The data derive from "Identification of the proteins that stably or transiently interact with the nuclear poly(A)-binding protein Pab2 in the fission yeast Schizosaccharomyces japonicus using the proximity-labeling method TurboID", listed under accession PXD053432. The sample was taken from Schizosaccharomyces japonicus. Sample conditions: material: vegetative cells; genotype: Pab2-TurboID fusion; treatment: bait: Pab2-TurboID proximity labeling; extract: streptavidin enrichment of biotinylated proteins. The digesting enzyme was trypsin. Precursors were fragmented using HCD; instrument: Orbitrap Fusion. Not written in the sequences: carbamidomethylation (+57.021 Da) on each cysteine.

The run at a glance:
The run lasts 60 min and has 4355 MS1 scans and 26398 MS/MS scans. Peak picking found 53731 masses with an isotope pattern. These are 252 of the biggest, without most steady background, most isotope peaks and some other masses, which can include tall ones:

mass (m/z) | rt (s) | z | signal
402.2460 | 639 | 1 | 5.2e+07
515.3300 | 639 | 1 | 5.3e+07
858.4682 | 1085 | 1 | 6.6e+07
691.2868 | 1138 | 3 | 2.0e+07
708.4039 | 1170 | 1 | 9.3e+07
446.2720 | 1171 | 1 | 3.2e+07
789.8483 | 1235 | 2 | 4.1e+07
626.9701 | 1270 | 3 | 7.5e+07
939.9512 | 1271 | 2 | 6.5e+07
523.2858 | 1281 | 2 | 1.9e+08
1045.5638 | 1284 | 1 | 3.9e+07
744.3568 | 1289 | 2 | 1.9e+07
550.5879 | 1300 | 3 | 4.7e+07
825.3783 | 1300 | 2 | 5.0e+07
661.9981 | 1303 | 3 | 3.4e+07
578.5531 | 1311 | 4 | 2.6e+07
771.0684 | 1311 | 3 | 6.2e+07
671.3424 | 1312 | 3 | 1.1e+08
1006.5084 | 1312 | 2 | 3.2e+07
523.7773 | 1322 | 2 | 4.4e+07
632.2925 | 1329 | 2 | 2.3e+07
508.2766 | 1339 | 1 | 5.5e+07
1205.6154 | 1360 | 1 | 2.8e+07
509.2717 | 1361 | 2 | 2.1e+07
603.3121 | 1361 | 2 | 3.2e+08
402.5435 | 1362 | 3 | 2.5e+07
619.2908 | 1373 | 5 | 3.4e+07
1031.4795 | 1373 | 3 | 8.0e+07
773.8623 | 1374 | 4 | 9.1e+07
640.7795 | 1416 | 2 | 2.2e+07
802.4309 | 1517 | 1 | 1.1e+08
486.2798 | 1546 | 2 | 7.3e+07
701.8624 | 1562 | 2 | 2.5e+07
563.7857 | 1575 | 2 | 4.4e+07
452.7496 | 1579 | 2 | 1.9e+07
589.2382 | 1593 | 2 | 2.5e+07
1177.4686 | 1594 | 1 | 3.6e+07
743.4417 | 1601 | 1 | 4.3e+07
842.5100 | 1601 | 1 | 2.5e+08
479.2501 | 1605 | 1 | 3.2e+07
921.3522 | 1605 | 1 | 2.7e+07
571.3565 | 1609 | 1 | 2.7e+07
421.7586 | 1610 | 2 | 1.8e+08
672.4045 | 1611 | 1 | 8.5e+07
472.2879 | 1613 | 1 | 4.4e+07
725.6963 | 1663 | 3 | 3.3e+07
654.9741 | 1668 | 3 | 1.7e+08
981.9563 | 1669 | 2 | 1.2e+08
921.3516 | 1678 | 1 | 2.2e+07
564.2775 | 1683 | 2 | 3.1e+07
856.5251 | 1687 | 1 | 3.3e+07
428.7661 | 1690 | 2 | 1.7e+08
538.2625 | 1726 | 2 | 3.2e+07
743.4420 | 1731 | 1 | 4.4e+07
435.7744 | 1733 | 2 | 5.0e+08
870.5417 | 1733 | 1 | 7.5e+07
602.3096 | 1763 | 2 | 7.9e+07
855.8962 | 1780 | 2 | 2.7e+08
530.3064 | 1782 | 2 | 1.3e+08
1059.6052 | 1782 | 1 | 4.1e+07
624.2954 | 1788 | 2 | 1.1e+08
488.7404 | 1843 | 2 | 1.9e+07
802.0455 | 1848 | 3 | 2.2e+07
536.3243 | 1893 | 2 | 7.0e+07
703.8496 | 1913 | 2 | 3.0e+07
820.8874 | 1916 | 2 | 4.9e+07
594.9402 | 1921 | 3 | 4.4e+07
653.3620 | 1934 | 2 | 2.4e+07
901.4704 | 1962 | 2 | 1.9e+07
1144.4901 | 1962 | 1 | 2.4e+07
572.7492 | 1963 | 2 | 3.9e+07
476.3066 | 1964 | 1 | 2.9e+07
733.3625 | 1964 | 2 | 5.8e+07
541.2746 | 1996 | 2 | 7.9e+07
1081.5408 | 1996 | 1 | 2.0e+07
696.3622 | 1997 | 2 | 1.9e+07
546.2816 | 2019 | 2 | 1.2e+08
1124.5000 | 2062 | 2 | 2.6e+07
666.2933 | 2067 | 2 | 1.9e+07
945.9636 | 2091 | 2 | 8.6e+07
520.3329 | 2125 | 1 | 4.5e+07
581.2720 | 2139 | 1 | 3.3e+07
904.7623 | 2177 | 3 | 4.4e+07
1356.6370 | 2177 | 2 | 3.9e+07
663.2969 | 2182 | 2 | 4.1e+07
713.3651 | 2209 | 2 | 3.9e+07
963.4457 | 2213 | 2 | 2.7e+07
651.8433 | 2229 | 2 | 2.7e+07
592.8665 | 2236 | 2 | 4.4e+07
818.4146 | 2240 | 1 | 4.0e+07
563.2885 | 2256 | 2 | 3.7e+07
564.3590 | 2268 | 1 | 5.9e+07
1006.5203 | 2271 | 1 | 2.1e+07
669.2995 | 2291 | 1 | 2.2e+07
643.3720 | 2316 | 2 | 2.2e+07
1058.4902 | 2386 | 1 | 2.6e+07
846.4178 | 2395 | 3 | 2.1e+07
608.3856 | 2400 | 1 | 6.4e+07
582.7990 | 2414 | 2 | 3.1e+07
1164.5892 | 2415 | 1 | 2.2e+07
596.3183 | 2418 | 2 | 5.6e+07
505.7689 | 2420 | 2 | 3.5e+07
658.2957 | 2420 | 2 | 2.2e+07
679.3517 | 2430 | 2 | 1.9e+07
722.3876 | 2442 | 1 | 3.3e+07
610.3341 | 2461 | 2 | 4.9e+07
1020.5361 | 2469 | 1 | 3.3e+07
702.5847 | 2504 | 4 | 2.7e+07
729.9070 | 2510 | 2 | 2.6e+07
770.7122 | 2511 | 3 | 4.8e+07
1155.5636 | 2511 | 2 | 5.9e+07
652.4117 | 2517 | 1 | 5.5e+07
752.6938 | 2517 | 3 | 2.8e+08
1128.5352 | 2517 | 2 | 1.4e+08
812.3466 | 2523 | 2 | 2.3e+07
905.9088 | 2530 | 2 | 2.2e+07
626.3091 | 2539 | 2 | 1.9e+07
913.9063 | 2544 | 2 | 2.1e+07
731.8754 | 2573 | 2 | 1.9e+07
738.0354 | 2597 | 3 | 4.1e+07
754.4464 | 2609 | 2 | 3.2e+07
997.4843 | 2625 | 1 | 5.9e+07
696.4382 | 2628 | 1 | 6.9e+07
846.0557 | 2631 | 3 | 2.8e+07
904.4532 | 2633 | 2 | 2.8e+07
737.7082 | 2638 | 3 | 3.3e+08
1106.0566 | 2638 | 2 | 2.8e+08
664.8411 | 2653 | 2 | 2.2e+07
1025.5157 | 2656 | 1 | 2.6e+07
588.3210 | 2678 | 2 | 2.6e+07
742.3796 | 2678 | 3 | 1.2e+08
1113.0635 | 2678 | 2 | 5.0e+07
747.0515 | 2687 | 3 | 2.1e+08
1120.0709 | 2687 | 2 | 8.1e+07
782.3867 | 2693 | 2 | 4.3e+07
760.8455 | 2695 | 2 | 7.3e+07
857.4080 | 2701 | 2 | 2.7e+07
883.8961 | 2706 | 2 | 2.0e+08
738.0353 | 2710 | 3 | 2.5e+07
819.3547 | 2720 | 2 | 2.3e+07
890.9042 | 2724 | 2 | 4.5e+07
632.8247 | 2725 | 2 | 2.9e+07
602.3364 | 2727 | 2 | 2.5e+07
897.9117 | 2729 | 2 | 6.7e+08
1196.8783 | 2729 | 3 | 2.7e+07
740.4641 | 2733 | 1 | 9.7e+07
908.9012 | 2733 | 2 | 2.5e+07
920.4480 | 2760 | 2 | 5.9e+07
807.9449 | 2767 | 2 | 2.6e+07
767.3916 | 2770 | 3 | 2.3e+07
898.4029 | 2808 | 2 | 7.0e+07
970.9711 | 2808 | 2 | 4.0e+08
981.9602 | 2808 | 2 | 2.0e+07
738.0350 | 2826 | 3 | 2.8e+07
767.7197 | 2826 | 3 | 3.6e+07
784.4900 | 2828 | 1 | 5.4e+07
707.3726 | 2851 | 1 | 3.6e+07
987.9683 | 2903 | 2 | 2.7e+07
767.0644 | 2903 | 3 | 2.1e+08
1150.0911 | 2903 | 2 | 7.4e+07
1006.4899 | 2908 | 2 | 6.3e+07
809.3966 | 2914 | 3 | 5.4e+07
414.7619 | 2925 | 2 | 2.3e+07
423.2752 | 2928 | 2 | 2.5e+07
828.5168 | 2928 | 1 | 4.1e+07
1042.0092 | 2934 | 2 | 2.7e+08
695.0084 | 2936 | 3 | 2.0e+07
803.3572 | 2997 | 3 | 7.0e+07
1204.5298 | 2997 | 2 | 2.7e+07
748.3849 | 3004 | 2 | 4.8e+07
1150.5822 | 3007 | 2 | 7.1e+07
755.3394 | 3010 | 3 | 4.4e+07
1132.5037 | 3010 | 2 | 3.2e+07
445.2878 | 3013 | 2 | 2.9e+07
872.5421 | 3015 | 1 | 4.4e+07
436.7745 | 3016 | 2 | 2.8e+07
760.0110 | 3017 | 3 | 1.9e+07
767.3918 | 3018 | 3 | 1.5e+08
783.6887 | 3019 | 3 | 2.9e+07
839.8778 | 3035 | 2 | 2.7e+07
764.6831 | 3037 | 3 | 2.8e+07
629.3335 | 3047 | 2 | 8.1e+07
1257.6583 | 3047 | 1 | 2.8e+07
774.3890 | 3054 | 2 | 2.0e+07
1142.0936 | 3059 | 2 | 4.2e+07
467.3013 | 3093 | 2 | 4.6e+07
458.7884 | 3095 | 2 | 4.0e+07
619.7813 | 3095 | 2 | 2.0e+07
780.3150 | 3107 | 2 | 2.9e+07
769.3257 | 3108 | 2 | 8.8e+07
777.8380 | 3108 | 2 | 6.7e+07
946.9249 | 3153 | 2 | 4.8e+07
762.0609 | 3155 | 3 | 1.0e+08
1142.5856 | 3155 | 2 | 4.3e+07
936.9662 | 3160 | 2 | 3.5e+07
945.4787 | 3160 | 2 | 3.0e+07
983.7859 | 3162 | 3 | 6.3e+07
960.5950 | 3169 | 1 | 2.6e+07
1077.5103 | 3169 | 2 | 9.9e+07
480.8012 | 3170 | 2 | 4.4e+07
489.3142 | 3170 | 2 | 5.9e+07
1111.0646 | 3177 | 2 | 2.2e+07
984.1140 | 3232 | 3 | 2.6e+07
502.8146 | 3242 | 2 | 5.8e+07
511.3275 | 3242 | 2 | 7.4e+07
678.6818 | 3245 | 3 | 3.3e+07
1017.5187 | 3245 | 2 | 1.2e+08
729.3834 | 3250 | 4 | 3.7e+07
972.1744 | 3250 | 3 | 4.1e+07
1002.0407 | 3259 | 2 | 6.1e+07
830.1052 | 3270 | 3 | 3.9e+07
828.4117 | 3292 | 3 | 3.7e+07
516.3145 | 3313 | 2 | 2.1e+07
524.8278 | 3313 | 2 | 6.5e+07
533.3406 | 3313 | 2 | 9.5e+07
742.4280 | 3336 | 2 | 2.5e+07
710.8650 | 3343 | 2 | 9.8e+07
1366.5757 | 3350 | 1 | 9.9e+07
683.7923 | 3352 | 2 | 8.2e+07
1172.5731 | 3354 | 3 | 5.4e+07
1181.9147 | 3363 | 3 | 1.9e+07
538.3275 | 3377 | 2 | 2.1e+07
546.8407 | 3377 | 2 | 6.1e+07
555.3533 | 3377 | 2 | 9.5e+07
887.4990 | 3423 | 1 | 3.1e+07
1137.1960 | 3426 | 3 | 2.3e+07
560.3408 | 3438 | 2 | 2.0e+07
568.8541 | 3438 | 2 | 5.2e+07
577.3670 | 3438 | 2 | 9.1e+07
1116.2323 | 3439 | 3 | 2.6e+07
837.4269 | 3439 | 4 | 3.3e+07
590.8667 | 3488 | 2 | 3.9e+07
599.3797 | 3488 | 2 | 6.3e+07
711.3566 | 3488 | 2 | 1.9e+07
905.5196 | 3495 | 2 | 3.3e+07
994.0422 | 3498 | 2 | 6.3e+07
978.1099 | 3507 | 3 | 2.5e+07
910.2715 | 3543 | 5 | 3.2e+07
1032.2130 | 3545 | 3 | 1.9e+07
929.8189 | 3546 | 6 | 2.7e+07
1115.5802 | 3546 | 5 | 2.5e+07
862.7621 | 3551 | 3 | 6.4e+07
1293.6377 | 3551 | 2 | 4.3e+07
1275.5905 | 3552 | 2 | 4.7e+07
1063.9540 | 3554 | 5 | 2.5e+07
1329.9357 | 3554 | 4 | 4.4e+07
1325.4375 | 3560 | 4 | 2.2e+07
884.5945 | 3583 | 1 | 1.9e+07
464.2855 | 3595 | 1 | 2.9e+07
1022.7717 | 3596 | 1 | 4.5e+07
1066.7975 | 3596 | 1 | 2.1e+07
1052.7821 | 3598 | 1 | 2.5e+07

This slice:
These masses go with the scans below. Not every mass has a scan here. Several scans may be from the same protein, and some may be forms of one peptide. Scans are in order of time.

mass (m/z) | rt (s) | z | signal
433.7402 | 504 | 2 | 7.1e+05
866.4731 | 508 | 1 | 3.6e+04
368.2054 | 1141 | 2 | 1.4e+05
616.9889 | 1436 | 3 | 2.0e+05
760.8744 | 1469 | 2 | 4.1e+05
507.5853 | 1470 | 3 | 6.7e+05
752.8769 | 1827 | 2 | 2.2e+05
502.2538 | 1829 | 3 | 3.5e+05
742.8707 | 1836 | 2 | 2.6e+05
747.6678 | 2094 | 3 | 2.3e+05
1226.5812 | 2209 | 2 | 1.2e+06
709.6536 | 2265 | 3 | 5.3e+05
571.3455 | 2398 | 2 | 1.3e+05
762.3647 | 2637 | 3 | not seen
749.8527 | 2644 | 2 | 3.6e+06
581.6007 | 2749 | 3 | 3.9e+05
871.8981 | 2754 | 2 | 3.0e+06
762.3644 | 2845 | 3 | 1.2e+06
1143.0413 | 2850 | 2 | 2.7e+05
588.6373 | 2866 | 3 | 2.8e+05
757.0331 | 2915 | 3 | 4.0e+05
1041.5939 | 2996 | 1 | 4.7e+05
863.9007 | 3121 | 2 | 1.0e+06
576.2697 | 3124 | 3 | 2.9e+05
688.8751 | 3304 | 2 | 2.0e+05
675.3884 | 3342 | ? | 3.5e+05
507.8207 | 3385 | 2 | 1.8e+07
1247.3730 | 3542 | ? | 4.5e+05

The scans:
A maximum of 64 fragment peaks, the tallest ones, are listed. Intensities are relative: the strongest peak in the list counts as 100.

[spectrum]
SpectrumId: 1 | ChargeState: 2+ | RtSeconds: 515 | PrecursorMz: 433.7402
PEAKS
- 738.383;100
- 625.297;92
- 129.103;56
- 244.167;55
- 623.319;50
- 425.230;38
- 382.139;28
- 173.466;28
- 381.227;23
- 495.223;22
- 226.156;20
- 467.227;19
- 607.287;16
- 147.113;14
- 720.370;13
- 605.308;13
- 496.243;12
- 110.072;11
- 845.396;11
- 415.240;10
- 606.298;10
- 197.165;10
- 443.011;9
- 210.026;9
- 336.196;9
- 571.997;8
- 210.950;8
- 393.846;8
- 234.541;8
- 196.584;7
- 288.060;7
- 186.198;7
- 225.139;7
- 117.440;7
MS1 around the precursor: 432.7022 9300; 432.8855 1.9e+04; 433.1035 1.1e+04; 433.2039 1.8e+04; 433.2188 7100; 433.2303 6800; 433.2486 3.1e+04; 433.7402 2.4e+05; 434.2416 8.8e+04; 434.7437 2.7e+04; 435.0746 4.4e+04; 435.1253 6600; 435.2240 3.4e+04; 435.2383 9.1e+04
Best hit: KIEDHPK
ID confidence: 99%
Protein: Elongation factor 1-alpha (tef101, B6K628)
Assigned peaks:
m/z 147.113: y1+
m/z 244.167: y2+
m/z 381.227: y3+
m/z 625.297: y5+
m/z 738.383: y6+
m/z 623.319: b5+
m/z 720.370: b6+
m/z 129.103: y1-H2O+
m/z 226.156: y2-H2O+
m/z 607.287: y5-H2O+
m/z 605.308: b5-H2O+
m/z 606.298: b5-NH3+
m/z 425.230: parent-NH3++
m/z 382.139: int EDH
m/z 495.223: int IEDH
m/z 110.072: imm. H

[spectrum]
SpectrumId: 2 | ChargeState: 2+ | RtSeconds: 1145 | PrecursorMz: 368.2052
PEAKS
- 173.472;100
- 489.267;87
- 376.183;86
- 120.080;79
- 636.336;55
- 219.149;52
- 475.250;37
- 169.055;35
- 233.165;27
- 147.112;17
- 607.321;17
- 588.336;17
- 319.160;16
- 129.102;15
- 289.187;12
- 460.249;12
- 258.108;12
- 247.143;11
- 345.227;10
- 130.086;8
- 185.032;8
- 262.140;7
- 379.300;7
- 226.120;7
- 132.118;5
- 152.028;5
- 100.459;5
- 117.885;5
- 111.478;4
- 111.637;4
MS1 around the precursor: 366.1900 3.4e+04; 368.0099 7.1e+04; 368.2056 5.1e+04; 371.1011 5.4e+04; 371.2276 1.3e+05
Best hit: VFIGGDK
ID confidence: 98%
Protein: H/ACA ribonucleoprotein complex subunit (gar1, B6K046)
Assigned peaks:
m/z 147.112: y1+
m/z 262.140: y2+
m/z 319.160: y3+
m/z 376.183: y4+
m/z 489.267: y5+
m/z 636.336: y6+
m/z 247.143: b2+
m/z 129.102: y1-H2O+
m/z 130.086: y1-NH3+
m/z 219.149: a2+
m/z 120.080: imm. F

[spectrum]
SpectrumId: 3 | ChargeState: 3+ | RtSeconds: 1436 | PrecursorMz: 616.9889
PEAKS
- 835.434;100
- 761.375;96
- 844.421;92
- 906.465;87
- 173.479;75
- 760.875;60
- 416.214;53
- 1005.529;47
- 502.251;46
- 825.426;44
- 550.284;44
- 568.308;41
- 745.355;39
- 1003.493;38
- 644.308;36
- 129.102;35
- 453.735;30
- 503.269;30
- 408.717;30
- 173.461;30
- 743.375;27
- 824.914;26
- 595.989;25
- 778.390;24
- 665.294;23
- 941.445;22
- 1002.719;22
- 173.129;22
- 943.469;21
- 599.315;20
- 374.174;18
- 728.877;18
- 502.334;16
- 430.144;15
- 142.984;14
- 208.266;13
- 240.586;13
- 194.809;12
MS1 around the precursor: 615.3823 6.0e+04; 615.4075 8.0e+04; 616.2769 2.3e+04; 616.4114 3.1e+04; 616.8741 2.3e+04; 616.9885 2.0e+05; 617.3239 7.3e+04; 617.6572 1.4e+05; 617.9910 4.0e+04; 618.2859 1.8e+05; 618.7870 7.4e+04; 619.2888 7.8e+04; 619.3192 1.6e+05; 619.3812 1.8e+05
Best hit: TVKPM(ox)DGVVAGSFKPGDK
ID confidence: 90%
Protein: H/ACA ribonucleoprotein complex subunit (gar1, B6K046)
Assigned peaks:
m/z 416.214: y4+
m/z 835.434: y8+
m/z 906.465: y9+
m/z 453.735: y9++
m/z 1005.529: y10+
m/z 503.269: y10++
m/z 760.875: y15++
m/z 824.914: y16++
m/z 550.284: y16+++
m/z 745.355: b7+
m/z 844.421: b8+
m/z 129.102: y1-H2O+
m/z 761.375: y7-NH3+
m/z 728.877: y15-CH4SO++
m/z 173.129: a2+

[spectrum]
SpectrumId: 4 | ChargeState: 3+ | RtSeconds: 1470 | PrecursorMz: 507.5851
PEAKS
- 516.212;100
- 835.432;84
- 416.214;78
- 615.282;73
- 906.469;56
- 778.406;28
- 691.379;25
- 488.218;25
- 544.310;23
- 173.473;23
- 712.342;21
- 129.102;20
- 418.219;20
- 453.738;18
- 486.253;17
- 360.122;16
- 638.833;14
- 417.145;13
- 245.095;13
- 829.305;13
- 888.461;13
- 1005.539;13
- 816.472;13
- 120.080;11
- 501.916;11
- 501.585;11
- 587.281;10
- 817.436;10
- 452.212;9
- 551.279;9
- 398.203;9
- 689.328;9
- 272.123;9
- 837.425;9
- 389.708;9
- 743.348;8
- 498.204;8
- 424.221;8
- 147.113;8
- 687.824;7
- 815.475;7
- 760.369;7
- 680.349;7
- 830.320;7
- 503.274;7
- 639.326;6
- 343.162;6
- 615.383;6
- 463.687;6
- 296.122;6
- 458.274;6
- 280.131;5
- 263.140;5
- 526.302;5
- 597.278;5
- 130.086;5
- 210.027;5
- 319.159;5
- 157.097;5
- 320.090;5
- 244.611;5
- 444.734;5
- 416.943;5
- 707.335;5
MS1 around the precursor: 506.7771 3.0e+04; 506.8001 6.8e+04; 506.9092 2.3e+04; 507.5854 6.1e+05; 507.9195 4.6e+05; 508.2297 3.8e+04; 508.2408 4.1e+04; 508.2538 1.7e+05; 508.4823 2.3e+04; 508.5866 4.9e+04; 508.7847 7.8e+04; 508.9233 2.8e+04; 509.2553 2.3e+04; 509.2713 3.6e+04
Against scan 3, the neutral mass is about 328.21 Da lighter. Shared peaks include that scan's y4+, y8+, y9+, y9++, y10+ and y10++. Moved by the same mass: scan 3's b7+ to 417.145 (b4+ here), b8+ to 516.212 (b5+ here).
Best hit: PM(ox)DGVVAGSFKPGDK
ID confidence: 99%
Protein: H/ACA ribonucleoprotein complex subunit (gar1, B6K046)
Assigned peaks:
m/z 147.113: y1+
m/z 319.159: y3+
m/z 416.214: y4+
m/z 544.310: y5+
m/z 691.379: y6+
m/z 778.406: y7+
m/z 389.708: y7++
m/z 835.432: y8+
m/z 418.219: y8++
m/z 906.469: y9+
m/z 453.738: y9++
m/z 1005.539: y10+
m/z 503.274: y10++
m/z 638.833: y13++
m/z 712.342: y14++
m/z 245.095: b2+
m/z 360.122: b3+
m/z 417.145: b4+
m/z 516.212: b5+
m/z 615.282: b6+
m/z 743.348: b8+
m/z 687.824: b14++
m/z 129.102: y1-H2O+
m/z 130.086: y1-NH3+
m/z 398.203: y4-H2O+
m/z 526.302: y5-H2O+
m/z 888.461: y9-H2O+
m/z 444.734: y9-H2O++
m/z 680.349: y14-CH4SO++
m/z 296.122: b3-CH4SO+
m/z 452.212: b5-CH4SO+
m/z 498.204: b5-H2O+
m/z 551.279: b6-CH4SO+
m/z 597.278: b6-H2O+
m/z 488.218: a5+
m/z 486.253: parent-CH4SO+++
m/z 501.585: parent-H2O+++
m/z 501.916: parent-NH3+++
m/z 157.097: int GV
m/z 272.123: int DGV
m/z 320.090: int M(ox)DG
m/z 120.080: imm. F

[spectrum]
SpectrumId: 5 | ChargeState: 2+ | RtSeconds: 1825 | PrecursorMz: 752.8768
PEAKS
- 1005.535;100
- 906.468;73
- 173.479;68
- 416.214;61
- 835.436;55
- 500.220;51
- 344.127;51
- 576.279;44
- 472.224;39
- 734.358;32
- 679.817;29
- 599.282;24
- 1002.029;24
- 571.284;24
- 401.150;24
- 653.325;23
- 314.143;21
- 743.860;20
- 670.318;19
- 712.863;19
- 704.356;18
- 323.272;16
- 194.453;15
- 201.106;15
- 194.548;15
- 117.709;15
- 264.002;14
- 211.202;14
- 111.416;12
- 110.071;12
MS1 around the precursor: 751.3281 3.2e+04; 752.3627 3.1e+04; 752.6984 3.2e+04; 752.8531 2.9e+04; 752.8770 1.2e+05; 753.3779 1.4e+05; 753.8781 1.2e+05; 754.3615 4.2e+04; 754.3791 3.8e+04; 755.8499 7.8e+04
Compared with scan 4, this peptide measures about 15.99 Da lighter. The peaks in common include scan 4's y4+, y8+, y9+ and y10+. Shifted by that mass, divided by the ion's charge: scan 4's b3+ to 344.127, b4+ to 401.150, b5+ to 500.220, b6+ to 599.282, b14++ to 679.817.
Best hit: PMDGVVAGSFKPGDK
ID confidence: 99%
Protein: H/ACA ribonucleoprotein complex subunit (gar1, B6K046)
Assigned peaks:
m/z 416.214: y4+
m/z 835.436: y8+
m/z 906.468: y9+
m/z 1005.535: y10+
m/z 704.356: y14++
m/z 344.127: b3+
m/z 401.150: b4+
m/z 500.220: b5+
m/z 599.282: b6+
m/z 670.318: b7+
m/z 679.817: b14++
m/z 201.106: a2+
m/z 472.224: a5+
m/z 743.860: parent-H2O++

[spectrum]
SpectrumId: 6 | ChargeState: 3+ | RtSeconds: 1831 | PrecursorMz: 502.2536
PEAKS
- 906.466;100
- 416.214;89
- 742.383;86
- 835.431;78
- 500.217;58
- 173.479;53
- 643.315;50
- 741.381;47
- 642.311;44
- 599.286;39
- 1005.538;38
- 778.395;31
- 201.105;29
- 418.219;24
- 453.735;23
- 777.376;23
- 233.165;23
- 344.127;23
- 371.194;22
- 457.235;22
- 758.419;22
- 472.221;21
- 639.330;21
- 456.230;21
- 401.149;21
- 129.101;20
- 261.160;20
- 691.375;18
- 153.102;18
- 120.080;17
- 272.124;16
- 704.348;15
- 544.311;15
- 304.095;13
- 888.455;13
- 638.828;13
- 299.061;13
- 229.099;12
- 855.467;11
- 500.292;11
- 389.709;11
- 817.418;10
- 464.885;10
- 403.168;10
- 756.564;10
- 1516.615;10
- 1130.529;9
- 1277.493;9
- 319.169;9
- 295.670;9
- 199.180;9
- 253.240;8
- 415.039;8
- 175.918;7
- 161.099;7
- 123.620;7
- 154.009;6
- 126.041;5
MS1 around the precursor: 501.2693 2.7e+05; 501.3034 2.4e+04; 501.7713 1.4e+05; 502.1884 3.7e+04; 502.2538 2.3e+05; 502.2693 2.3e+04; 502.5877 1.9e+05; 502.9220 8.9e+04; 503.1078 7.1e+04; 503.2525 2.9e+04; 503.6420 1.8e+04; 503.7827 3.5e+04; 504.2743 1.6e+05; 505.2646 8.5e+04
The same neutral mass as scan 5, at another charge and at about the same time. Recurring here: that scan's b4+, b5+, b6+, y4+, y8+, y9+, y10+ and y14++.
Best hit: PMDGVVAGSFKPGDK
ID confidence: 99%
Protein: H/ACA ribonucleoprotein complex subunit (gar1, B6K046)
Assigned peaks:
m/z 416.214: y4+
m/z 544.311: y5+
m/z 691.375: y6+
m/z 389.709: y7++
m/z 835.431: y8+
m/z 418.219: y8++
m/z 906.466: y9+
m/z 453.735: y9++
m/z 1005.538: y10+
m/z 638.828: y13++
m/z 704.348: y14++
m/z 229.099: b2+
m/z 344.127: b3+
m/z 401.149: b4+
m/z 500.217: b5+
m/z 599.286: b6+
m/z 129.101: y1-H2O+
m/z 817.418: y8-H2O+
m/z 888.455: y9-H2O+
m/z 201.105: a2+
m/z 472.221: a5+
m/z 272.124: int DGV
m/z 304.095: int MDG
m/z 371.194: int DGVV
m/z 120.080: imm. F

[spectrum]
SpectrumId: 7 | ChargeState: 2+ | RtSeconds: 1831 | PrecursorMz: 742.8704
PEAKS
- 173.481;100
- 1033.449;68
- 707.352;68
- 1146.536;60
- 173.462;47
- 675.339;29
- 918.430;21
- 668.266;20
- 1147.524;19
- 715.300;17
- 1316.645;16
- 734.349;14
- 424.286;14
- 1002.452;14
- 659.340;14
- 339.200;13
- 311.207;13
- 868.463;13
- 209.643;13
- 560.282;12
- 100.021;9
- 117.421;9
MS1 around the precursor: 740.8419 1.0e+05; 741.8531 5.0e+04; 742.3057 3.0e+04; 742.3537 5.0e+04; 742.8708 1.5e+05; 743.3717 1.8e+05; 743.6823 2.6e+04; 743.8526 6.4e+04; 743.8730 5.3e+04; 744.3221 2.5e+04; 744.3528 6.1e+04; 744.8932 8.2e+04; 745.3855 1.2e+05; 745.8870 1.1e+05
Best hit: APGILDQDGNEVTR
ID confidence: 90%
Protein: NADH-cytochrome b5 reductase (SJAG_02395, B6K2C7)
Assigned peaks:
m/z 675.339: y6+
m/z 918.430: y8+
m/z 1033.449: y9+
m/z 1146.536: y10+
m/z 1316.645: y12+
m/z 707.352: y13++
m/z 339.200: b4+
m/z 311.207: a4+
m/z 734.349: parent-NH3++

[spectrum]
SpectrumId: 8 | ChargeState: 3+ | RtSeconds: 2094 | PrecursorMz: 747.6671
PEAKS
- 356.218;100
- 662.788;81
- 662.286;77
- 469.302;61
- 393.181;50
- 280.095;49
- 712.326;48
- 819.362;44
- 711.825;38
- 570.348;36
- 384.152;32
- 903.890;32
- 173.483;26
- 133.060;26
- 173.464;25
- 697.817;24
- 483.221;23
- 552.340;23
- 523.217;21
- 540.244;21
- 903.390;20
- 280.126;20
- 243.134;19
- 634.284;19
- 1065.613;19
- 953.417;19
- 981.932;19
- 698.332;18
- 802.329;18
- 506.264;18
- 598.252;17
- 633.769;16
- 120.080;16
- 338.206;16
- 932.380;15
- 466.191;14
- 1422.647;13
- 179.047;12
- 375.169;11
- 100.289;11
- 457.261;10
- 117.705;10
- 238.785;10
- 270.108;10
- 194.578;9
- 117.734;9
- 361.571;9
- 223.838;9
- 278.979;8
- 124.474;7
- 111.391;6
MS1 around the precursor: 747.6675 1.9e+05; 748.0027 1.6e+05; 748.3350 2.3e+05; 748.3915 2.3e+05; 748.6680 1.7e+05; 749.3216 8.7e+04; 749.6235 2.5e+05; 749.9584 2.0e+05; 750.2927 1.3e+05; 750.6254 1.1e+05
Best hit: SVEM(ox)HHESLEAGVPGDNVGFN
ID confidence: 90%
Protein: Elongation factor 1-alpha (tef101, B6K628)
Assigned peaks:
m/z 133.060: y1+
m/z 280.126: y2+
m/z 819.362: y8+
m/z 598.252: b10++
m/z 633.769: b11++
m/z 662.286: b12++
m/z 1422.647: b13+
m/z 711.825: b13++
m/z 903.390: b17++
m/z 802.329: y8-NH3+
m/z 270.108: int PGD
m/z 384.152: int PGDN
m/z 483.221: int PGDNV
m/z 540.244: int PGDNVG
m/z 120.080: imm. F
m/z 662.788: b12++ isotope
m/z 712.326: b13++ isotope
m/z 903.890: b17++ isotope

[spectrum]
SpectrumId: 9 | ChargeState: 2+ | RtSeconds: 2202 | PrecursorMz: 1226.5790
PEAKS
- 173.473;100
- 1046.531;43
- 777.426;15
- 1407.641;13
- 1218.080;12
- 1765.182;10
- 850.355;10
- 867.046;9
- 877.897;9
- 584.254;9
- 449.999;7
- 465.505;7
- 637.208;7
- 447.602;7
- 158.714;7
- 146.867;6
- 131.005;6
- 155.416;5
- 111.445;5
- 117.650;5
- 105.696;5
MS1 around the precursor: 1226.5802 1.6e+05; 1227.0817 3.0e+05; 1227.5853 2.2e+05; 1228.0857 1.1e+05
Best hit: SVEMHHESLEAGVPGDNVGFNVK
ID confidence: 60%
Alternatives: another sequence or form, probability 40%
Protein: Elongation factor 1-alpha (tef101, B6K628), if the peptide is right
Assigned peaks:
m/z 777.426: y7+
m/z 1046.531: y10+
m/z 584.254: b5+
m/z 850.355: b7+
m/z 1218.080: parent-NH3++

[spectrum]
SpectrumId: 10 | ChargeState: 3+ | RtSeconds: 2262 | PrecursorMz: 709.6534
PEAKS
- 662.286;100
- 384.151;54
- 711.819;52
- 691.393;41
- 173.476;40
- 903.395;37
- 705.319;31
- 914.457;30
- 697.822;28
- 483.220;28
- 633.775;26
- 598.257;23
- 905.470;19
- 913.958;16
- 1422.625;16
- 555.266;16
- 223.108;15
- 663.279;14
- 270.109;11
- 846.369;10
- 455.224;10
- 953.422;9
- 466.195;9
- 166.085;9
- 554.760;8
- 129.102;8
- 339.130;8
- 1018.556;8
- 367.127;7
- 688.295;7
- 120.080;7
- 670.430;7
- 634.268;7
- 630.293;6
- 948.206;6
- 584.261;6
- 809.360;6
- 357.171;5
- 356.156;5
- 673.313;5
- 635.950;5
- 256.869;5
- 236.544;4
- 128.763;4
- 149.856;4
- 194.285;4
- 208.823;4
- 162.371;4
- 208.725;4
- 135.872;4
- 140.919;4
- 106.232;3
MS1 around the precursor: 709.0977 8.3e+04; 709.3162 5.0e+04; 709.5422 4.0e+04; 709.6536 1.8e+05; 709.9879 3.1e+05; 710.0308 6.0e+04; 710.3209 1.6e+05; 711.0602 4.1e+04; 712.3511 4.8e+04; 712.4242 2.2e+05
Against scan 8, the neutral mass is about 114.04 Da lighter. The peaks in common include that scan's b10++, b11++, b12++, b13+, b13++ and b17++. Moved by the same mass: scan 8's y2+ to 166.085 (y1+ here), y8+ to 705.319 (y7+ here).
Best hit: SVEM(ox)HHESLEAGVPGDNVGF
ID confidence: 90%
Protein: Elongation factor 1-alpha (tef101, B6K628)
Assigned peaks:
m/z 166.085: y1+
m/z 223.108: y2+
m/z 705.319: y7+
m/z 598.257: b10++
m/z 633.775: b11++
m/z 662.286: b12++
m/z 1422.625: b13+
m/z 711.819: b13++
m/z 846.369: b16++
m/z 903.395: b17++
m/z 688.295: y7-NH3+
m/z 270.109: int PGD
m/z 384.151: int PGDN
m/z 483.220: int PGDNV
m/z 120.080: imm. F

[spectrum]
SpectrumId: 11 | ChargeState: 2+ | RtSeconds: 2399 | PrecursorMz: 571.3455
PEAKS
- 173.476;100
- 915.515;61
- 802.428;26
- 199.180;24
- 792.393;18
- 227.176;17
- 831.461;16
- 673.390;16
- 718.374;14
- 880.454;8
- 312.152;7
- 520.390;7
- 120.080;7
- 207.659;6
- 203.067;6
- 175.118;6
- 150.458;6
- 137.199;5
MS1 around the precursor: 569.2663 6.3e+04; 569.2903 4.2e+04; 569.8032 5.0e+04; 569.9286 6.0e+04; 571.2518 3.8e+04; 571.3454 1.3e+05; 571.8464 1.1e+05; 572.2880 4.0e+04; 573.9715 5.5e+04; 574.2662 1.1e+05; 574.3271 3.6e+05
Best hit: IIIEAVNIEK
ID confidence: 90%
Protein: Ribonucleotide reductase small subunit Suc22 (suc22, B6JWW0)
Assigned peaks:
m/z 673.390: y6+
m/z 802.428: y7+
m/z 915.515: y8+
m/z 227.176: b2+
m/z 199.180: a2+

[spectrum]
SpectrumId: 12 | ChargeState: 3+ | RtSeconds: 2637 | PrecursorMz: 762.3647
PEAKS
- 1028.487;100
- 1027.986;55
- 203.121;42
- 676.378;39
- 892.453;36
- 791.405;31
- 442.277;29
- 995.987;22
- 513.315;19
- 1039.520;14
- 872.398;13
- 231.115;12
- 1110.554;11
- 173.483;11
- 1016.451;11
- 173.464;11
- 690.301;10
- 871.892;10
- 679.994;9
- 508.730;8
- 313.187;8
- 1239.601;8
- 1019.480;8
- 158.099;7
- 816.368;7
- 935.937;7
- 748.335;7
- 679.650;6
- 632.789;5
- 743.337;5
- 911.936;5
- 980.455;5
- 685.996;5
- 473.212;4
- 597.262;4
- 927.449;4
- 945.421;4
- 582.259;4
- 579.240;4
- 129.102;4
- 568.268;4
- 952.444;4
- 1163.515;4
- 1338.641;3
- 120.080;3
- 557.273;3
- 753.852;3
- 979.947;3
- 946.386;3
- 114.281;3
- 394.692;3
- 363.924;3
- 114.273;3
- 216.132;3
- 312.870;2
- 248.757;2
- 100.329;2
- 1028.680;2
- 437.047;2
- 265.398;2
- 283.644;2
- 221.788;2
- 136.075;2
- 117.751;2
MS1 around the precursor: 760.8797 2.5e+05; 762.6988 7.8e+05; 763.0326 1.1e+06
Best hit: MVPSKPM(ox)CVEAFTDYAPLGR
ID confidence: 99%
Protein: Elongation factor 1-alpha (tef101, B6K628)
Assigned peaks:
m/z 442.277: y4+
m/z 513.315: y5+
m/z 676.378: y6+
m/z 791.405: y7+
m/z 892.453: y8+
m/z 1039.520: y9+
m/z 1110.554: y10+
m/z 1239.601: y11+
m/z 871.892: y15++
m/z 935.937: y16++
m/z 1027.986: y18++
m/z 231.115: b2+
m/z 995.987: y18-CH4SO++
m/z 1019.480: y18-NH3++
m/z 203.121: a2+
m/z 216.132: int SK
m/z 313.187: int PSK
m/z 557.273: int PSKPM(ox)
m/z 120.080: imm. F
m/z 136.075: imm. Y
m/z 872.398: y15++ isotope
m/z 1028.487: y18++ isotope

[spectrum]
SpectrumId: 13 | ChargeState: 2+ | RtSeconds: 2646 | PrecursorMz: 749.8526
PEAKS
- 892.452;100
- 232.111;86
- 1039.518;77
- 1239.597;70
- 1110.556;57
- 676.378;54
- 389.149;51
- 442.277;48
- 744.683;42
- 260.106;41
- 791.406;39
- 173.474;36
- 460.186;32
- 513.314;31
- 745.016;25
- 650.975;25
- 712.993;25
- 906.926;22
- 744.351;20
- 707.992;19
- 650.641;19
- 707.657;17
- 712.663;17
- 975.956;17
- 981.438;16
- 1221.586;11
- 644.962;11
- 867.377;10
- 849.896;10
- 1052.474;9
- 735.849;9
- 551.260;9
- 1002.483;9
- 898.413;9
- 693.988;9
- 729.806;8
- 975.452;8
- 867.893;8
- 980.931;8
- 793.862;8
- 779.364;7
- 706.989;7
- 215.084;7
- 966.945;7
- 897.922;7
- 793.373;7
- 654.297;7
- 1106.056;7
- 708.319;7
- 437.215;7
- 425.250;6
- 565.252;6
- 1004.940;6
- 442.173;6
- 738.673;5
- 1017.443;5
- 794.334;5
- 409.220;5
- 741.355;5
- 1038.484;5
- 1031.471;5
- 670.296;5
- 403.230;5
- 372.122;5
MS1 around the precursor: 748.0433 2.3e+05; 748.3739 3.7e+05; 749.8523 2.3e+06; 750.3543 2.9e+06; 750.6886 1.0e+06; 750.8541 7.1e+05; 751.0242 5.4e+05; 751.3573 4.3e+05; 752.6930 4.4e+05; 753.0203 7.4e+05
Relative to scan 12, this peptide measures about 786.38 Da lighter. Recurring here: that scan's y4+, y5+, y6+, y7+, y8+, y9+, y10+ and y11+.
Best hit: CVEAFTDYAPLGR
ID confidence: 99%
Protein: Elongation factor 1-alpha (tef101, B6K628)
Assigned peaks:
m/z 442.277: y4+
m/z 513.314: y5+
m/z 676.378: y6+
m/z 791.406: y7+
m/z 892.452: y8+
m/z 1039.518: y9+
m/z 1110.556: y10+
m/z 1239.597: y11+
m/z 260.106: b2+
m/z 389.149: b3+
m/z 460.186: b4+
m/z 425.250: y4-NH3+
m/z 1221.586: y11-H2O+
m/z 442.173: b4-H2O+
m/z 232.111: a2+

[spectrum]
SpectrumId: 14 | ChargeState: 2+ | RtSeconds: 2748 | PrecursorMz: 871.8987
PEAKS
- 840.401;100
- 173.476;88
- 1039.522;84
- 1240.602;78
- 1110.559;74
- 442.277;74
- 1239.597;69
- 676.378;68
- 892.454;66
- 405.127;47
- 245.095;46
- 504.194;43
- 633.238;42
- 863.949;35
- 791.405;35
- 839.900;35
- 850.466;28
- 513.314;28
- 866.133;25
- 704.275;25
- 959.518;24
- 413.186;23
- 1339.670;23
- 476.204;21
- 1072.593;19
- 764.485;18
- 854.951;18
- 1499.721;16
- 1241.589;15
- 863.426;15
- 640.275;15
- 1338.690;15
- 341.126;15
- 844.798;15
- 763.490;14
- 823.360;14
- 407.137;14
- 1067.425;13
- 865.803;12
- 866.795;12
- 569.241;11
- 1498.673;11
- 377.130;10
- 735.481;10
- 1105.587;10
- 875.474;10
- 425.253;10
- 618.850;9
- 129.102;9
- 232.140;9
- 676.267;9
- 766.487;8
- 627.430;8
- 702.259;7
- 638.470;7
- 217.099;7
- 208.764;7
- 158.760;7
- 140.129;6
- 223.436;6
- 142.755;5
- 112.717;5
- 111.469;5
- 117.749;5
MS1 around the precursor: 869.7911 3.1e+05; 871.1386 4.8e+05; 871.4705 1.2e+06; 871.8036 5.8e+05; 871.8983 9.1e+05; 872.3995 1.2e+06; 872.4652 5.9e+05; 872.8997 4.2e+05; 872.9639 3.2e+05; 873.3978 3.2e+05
Relative to scan 12, the neutral mass is about 542.29 Da lighter. Recurring here: that scan's y4+, y5+, y6+, y7+, y8+, y9+, y10+ and y11+.
Best hit: PM(ox)CVEAFTDYAPLGR
ID confidence: 99%
Protein: Elongation factor 1-alpha (tef101, B6K628)
Assigned peaks:
m/z 232.140: y2+
m/z 442.277: y4+
m/z 513.314: y5+
m/z 676.378: y6+
m/z 791.405: y7+
m/z 892.454: y8+
m/z 1039.522: y9+
m/z 1110.559: y10+
m/z 1239.597: y11+
m/z 245.095: b2+
m/z 405.127: b3+
m/z 504.194: b4+
m/z 633.238: b5+
m/z 704.275: b6+
m/z 1067.425: b9+
m/z 425.253: y4-NH3+
m/z 341.126: b3-CH4SO+
m/z 569.241: b5-CH4SO+
m/z 640.275: b6-CH4SO+
m/z 217.099: a2+
m/z 377.130: a3+
m/z 476.204: a4+
m/z 839.900: parent-CH4SO++
m/z 1240.602: y11+ isotope

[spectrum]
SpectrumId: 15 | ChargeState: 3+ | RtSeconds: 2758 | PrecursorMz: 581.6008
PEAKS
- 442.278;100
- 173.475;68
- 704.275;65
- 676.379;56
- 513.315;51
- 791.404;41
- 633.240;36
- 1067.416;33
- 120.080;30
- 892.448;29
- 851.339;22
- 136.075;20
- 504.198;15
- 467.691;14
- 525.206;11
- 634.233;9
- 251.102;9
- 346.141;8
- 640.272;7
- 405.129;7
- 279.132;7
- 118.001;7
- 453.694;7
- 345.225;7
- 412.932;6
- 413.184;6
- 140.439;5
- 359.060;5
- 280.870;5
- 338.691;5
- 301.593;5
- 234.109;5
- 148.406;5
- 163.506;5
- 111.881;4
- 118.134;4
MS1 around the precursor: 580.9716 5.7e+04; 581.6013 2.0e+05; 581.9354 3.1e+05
Same neutral mass as scan 14, at another charge and at about the same time. Shared peaks include scan 14's b5+, b6+, b9+, y4+, y5+, y6+, y7+ and y8+.
Best hit: PM(ox)CVEAFTDYAPLGR
ID confidence: 99%
Protein: Elongation factor 1-alpha (tef101, B6K628)
Assigned peaks:
m/z 345.225: y3+
m/z 442.278: y4+
m/z 513.315: y5+
m/z 676.379: y6+
m/z 338.691: y6++
m/z 791.404: y7+
m/z 892.448: y8+
m/z 405.129: b3+
m/z 504.198: b4+
m/z 633.240: b5+
m/z 704.275: b6+
m/z 851.339: b7+
m/z 1067.416: b9+
m/z 640.272: b6-CH4SO+
m/z 120.080: imm. F
m/z 136.075: imm. Y

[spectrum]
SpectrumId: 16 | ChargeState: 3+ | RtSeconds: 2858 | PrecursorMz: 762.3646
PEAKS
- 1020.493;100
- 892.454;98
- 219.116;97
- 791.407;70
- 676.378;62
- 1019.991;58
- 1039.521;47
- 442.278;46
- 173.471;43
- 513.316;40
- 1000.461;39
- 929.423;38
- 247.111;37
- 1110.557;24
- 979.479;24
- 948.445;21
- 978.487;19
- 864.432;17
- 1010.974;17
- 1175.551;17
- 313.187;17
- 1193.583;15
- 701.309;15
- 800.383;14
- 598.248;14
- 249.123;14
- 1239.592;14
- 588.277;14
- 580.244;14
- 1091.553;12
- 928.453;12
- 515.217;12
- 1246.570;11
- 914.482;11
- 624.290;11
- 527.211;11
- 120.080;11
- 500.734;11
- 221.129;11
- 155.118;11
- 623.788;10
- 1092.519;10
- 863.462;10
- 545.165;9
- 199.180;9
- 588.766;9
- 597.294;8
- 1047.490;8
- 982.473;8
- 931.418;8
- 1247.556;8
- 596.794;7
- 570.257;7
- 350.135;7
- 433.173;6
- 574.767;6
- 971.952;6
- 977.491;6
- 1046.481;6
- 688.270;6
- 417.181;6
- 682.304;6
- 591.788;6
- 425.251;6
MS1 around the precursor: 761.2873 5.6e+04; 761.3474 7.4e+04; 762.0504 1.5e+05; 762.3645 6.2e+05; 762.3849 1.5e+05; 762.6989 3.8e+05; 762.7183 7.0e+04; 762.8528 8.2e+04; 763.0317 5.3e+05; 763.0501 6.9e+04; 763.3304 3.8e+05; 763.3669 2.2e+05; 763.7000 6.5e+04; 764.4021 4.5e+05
The same precursor as scan 12, but 4 min later. A modification may sit on another residue here, which would move the fragments between the two sites. Recurring here: scan 12's y4+, y5+, y6+, y7+, y8+, y9+, y10+ and y11+.
Best hit: M(ox)VPSKPMCVEAFTDYAPLGR
ID confidence: 90%
Protein: Elongation factor 1-alpha (tef101, B6K628)
Assigned peaks:
m/z 442.278: y4+
m/z 513.316: y5+
m/z 676.378: y6+
m/z 791.407: y7+
m/z 892.454: y8+
m/z 1039.521: y9+
m/z 1110.557: y10+
m/z 1239.592: y11+
m/z 1019.991: y18++
m/z 247.111: b2+
m/z 1046.481: b9+
m/z 1246.570: b11+
m/z 623.788: b11++
m/z 425.251: y4-NH3+
m/z 219.116: a2+
m/z 221.129: int FT-CO
m/z 249.123: int FT
m/z 313.187: int PSK
m/z 350.135: int DYA
m/z 527.211: int FTDY
m/z 701.309: int PSKPMC
m/z 120.080: imm. F
m/z 624.290: b11++ isotope
m/z 1020.493: y18++ isotope
m/z 1047.490: b9+ isotope

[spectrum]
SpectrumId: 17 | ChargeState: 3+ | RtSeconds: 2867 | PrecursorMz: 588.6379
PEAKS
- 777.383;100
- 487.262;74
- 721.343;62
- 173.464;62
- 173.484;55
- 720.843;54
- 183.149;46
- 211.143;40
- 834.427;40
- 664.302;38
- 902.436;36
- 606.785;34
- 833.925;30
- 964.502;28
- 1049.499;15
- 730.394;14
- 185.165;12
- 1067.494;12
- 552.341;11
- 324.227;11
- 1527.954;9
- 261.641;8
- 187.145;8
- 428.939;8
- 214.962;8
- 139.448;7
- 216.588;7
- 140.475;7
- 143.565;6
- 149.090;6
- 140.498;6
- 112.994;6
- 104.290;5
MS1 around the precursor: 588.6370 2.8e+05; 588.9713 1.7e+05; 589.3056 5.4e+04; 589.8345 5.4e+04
Best hit: PLIIDYFGDKDPASGR
ID confidence: 99%
Protein: NADH-cytochrome b5 reductase (SJAG_02395, B6K2C7)
Assigned peaks:
m/z 487.262: y5+
m/z 730.394: y7+
m/z 902.436: y9+
m/z 1049.499: y10+
m/z 606.785: y11++
m/z 664.302: y12++
m/z 720.843: y13++
m/z 777.383: y14++
m/z 833.925: y15++
m/z 211.143: b2+
m/z 324.227: b3+
m/z 552.341: b5+
m/z 183.149: a2+
m/z 721.343: y13++ isotope
m/z 834.427: y15++ isotope

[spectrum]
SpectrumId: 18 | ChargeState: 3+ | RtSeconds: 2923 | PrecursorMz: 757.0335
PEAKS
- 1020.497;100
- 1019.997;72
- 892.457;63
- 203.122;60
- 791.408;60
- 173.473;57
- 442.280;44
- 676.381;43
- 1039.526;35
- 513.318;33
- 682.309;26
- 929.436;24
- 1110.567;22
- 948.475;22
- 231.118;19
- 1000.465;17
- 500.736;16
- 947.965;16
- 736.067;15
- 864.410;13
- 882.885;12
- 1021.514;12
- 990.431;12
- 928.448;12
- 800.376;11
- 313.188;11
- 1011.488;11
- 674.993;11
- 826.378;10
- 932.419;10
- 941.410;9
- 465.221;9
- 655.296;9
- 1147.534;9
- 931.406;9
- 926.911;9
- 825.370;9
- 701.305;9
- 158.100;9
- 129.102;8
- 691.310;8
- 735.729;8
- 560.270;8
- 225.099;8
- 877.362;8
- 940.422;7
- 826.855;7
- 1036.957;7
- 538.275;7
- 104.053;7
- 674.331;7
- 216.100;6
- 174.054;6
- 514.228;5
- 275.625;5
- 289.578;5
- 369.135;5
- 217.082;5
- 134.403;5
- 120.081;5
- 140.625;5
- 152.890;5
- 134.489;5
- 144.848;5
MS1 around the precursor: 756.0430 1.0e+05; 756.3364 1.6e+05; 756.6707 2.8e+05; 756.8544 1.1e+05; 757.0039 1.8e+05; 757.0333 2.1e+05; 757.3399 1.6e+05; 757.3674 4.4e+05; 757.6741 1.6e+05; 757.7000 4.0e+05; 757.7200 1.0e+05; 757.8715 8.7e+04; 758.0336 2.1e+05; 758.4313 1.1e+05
Compared with scan 16, this peptide measures about 15.99 Da lighter. Recurring here: that scan's y4+, y5+, y6+, y7+, y8+, y9+, y10+ and y18++. Moved by the same mass: scan 16's b2+ to 231.118.
Best hit: MVPSKPMCVEAFTDYAPLGR
ID confidence: 90%
Protein: Elongation factor 1-alpha (tef101, B6K628)
Assigned peaks:
m/z 442.280: y4+
m/z 513.318: y5+
m/z 676.381: y6+
m/z 791.408: y7+
m/z 892.457: y8+
m/z 1039.526: y9+
m/z 1110.567: y10+
m/z 1019.997: y18++
m/z 231.118: b2+
m/z 1021.514: y9-H2O+
m/z 1011.488: y18-NH3++
m/z 203.122: a2+
m/z 217.082: int TD
m/z 313.188: int PSK
m/z 104.053: imm. M
m/z 120.081: imm. F
m/z 1020.497: y18++ isotope

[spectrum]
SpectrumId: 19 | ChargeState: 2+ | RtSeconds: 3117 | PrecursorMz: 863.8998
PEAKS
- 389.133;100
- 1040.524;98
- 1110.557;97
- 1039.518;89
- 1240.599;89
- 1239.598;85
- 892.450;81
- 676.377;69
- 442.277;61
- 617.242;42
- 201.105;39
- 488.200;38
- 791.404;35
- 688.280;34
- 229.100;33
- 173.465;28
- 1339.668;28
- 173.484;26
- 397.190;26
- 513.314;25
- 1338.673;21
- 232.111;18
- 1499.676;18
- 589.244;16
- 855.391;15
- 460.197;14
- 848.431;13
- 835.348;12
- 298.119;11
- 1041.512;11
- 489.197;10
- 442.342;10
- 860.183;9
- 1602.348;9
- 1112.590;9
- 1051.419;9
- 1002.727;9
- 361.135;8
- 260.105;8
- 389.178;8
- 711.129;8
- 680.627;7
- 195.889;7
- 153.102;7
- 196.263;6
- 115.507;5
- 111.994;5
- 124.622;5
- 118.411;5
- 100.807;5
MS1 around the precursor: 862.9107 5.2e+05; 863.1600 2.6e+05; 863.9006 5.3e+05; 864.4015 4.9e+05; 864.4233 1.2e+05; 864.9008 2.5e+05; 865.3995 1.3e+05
Relative to scan 15, this peptide measures about 16.00 Da lighter. Recurring here: that scan's y4+, y5+, y6+, y7+ and y8+. Shifted by that mass: that scan's b3+ to 389.133, b4+ to 488.200, b5+ to 617.242, b6+ to 688.280, b7+ to 835.348.
Best hit: PMCVEAFTDYAPLGR
ID confidence: 99%
Protein: Elongation factor 1-alpha (tef101, B6K628)
Assigned peaks:
m/z 442.277: y4+
m/z 513.314: y5+
m/z 676.377: y6+
m/z 791.404: y7+
m/z 892.450: y8+
m/z 1039.518: y9+
m/z 1110.557: y10+
m/z 1239.598: y11+
m/z 1338.673: y12+
m/z 229.100: b2+
m/z 389.133: b3+
m/z 488.200: b4+
m/z 617.242: b5+
m/z 688.280: b6+
m/z 835.348: b7+
m/z 1051.419: b9+
m/z 201.105: a2+
m/z 361.135: a3+
m/z 589.244: a5+
m/z 855.391: parent-NH3++
m/z 232.111: int CV-CO
m/z 260.105: int CV
m/z 1040.524: y9+ isotope
m/z 1240.599: y11+ isotope
m/z 1339.668: y12+ isotope

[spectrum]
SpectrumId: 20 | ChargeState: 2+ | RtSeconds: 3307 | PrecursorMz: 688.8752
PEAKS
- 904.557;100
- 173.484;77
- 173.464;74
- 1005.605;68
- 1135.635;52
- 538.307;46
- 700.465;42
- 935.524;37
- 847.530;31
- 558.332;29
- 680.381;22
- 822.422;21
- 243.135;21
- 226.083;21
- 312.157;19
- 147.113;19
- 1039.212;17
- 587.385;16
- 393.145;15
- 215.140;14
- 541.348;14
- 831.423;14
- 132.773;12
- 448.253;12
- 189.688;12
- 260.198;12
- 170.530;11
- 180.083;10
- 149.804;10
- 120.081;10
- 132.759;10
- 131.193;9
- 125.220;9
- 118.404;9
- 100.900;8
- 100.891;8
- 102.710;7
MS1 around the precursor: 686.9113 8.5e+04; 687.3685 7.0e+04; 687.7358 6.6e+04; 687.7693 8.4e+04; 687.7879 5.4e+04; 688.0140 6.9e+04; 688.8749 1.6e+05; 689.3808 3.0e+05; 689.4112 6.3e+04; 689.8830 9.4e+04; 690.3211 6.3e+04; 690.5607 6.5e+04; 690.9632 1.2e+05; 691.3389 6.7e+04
Best hit: ENQTGFLDLVIK
ID confidence: 99%
Protein: NADH-cytochrome b5 reductase (SJAG_02395, B6K2C7)
Assigned peaks:
m/z 147.113: y1+
m/z 260.198: y2+
m/z 587.385: y5+
m/z 700.465: y6+
m/z 847.530: y7+
m/z 904.557: y8+
m/z 1005.605: y9+
m/z 558.332: y10-H2O++
m/z 226.083: b2-H2O+
m/z 120.081: imm. F

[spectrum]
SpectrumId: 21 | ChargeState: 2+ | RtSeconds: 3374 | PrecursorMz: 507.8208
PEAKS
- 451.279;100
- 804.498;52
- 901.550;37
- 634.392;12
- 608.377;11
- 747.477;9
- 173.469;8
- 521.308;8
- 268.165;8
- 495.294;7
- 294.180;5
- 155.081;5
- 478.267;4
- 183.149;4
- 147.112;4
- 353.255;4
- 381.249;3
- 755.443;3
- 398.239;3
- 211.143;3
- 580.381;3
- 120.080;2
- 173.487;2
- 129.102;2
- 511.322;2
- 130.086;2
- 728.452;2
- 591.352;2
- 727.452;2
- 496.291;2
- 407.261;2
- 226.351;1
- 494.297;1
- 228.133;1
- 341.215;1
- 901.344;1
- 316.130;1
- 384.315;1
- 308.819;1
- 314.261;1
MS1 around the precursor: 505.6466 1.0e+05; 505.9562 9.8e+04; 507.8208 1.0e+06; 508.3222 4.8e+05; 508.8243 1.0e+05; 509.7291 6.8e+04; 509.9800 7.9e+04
Best hit: LPGIIFNLK
ID confidence: 70%
Alternatives: another sequence or form, probability 30%
Assigned peaks:
m/z 147.112: y1+
m/z 521.308: y4+
m/z 634.392: y5+
m/z 747.477: y6+
m/z 804.498: y7+
m/z 901.550: y8+
m/z 451.279: y8++
m/z 211.143: b2+
m/z 268.165: b3+
m/z 381.249: b4+
m/z 755.443: b7+
m/z 129.102: y1-H2O+
m/z 130.086: y1-NH3+
m/z 183.149: a2+
m/z 353.255: a4+
m/z 727.452: a7+
m/z 155.081: int PG
m/z 228.133: int NL
m/z 120.080: imm. F

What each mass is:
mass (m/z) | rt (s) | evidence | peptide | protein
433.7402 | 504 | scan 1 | KIEDHPK | tef101
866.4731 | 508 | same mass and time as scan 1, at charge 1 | KIEDHPK | tef101
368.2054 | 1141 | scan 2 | VFIGGDK | gar1
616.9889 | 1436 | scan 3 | TVKPM(ox)DGVVAGSFKPGDK | gar1
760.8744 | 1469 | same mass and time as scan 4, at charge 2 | PM(ox)DGVVAGSFKPGDK | gar1
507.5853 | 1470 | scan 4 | PM(ox)DGVVAGSFKPGDK | gar1
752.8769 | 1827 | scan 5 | PMDGVVAGSFKPGDK | gar1
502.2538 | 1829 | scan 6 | PMDGVVAGSFKPGDK | gar1
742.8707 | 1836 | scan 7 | APGILDQDGNEVTR | NADH-cytochrome b5 reductase (B6K2C7)
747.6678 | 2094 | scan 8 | SVEM(ox)HHESLEAGVPGDNVGFN | tef101
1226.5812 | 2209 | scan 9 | SVEMHHESLEAGVPGDNVGFNVK (uncertain) | tef101, if the peptide is right
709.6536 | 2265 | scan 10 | SVEM(ox)HHESLEAGVPGDNVGF | tef101
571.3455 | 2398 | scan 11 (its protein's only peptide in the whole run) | IIIEAVNIEK | suc22 (rests on one peptide)
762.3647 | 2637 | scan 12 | MVPSKPM(ox)CVEAFTDYAPLGR | tef101
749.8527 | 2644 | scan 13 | CVEAFTDYAPLGR | tef101
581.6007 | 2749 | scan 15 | PM(ox)CVEAFTDYAPLGR | tef101
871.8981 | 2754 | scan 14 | PM(ox)CVEAFTDYAPLGR | tef101
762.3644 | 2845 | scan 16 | M(ox)VPSKPMCVEAFTDYAPLGR | tef101
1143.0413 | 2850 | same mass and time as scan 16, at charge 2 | M(ox)VPSKPMCVEAFTDYAPLGR | tef101
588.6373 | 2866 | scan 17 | PLIIDYFGDKDPASGR | NADH-cytochrome b5 reductase (B6K2C7)
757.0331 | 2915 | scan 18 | MVPSKPMCVEAFTDYAPLGR | tef101
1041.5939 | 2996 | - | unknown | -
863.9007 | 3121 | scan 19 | PMCVEAFTDYAPLGR | tef101
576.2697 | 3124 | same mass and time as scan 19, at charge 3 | PMCVEAFTDYAPLGR | tef101
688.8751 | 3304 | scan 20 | ENQTGFLDLVIK | NADH-cytochrome b5 reductase (B6K2C7)
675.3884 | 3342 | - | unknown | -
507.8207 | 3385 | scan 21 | LPGIIFNLK (uncertain) | -
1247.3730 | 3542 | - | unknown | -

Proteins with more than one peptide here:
- Scans 1, 8, 10, 12, 13, 14, 15, 16, 18 and 19: 6 peptides of Elongation factor 1-alpha (tef101, B6K628). These scans cover residues 289-309, 384-390 and 402-421 of its 459 residues. Scan 9 may belong here too.
- Scans 2, 3, 4, 5 and 6: 3 peptides of H/ACA ribonucleoprotein complex subunit (gar1, B6K046). These scans cover residues 84-108 of its 200 residues.
- Scans 7, 17 and 20: 3 peptides of NADH-cytochrome b5 reductase (SJAG_02395, B6K2C7). These scans cover residues 109-122, 130-141 and 285-300 of its 320 residues.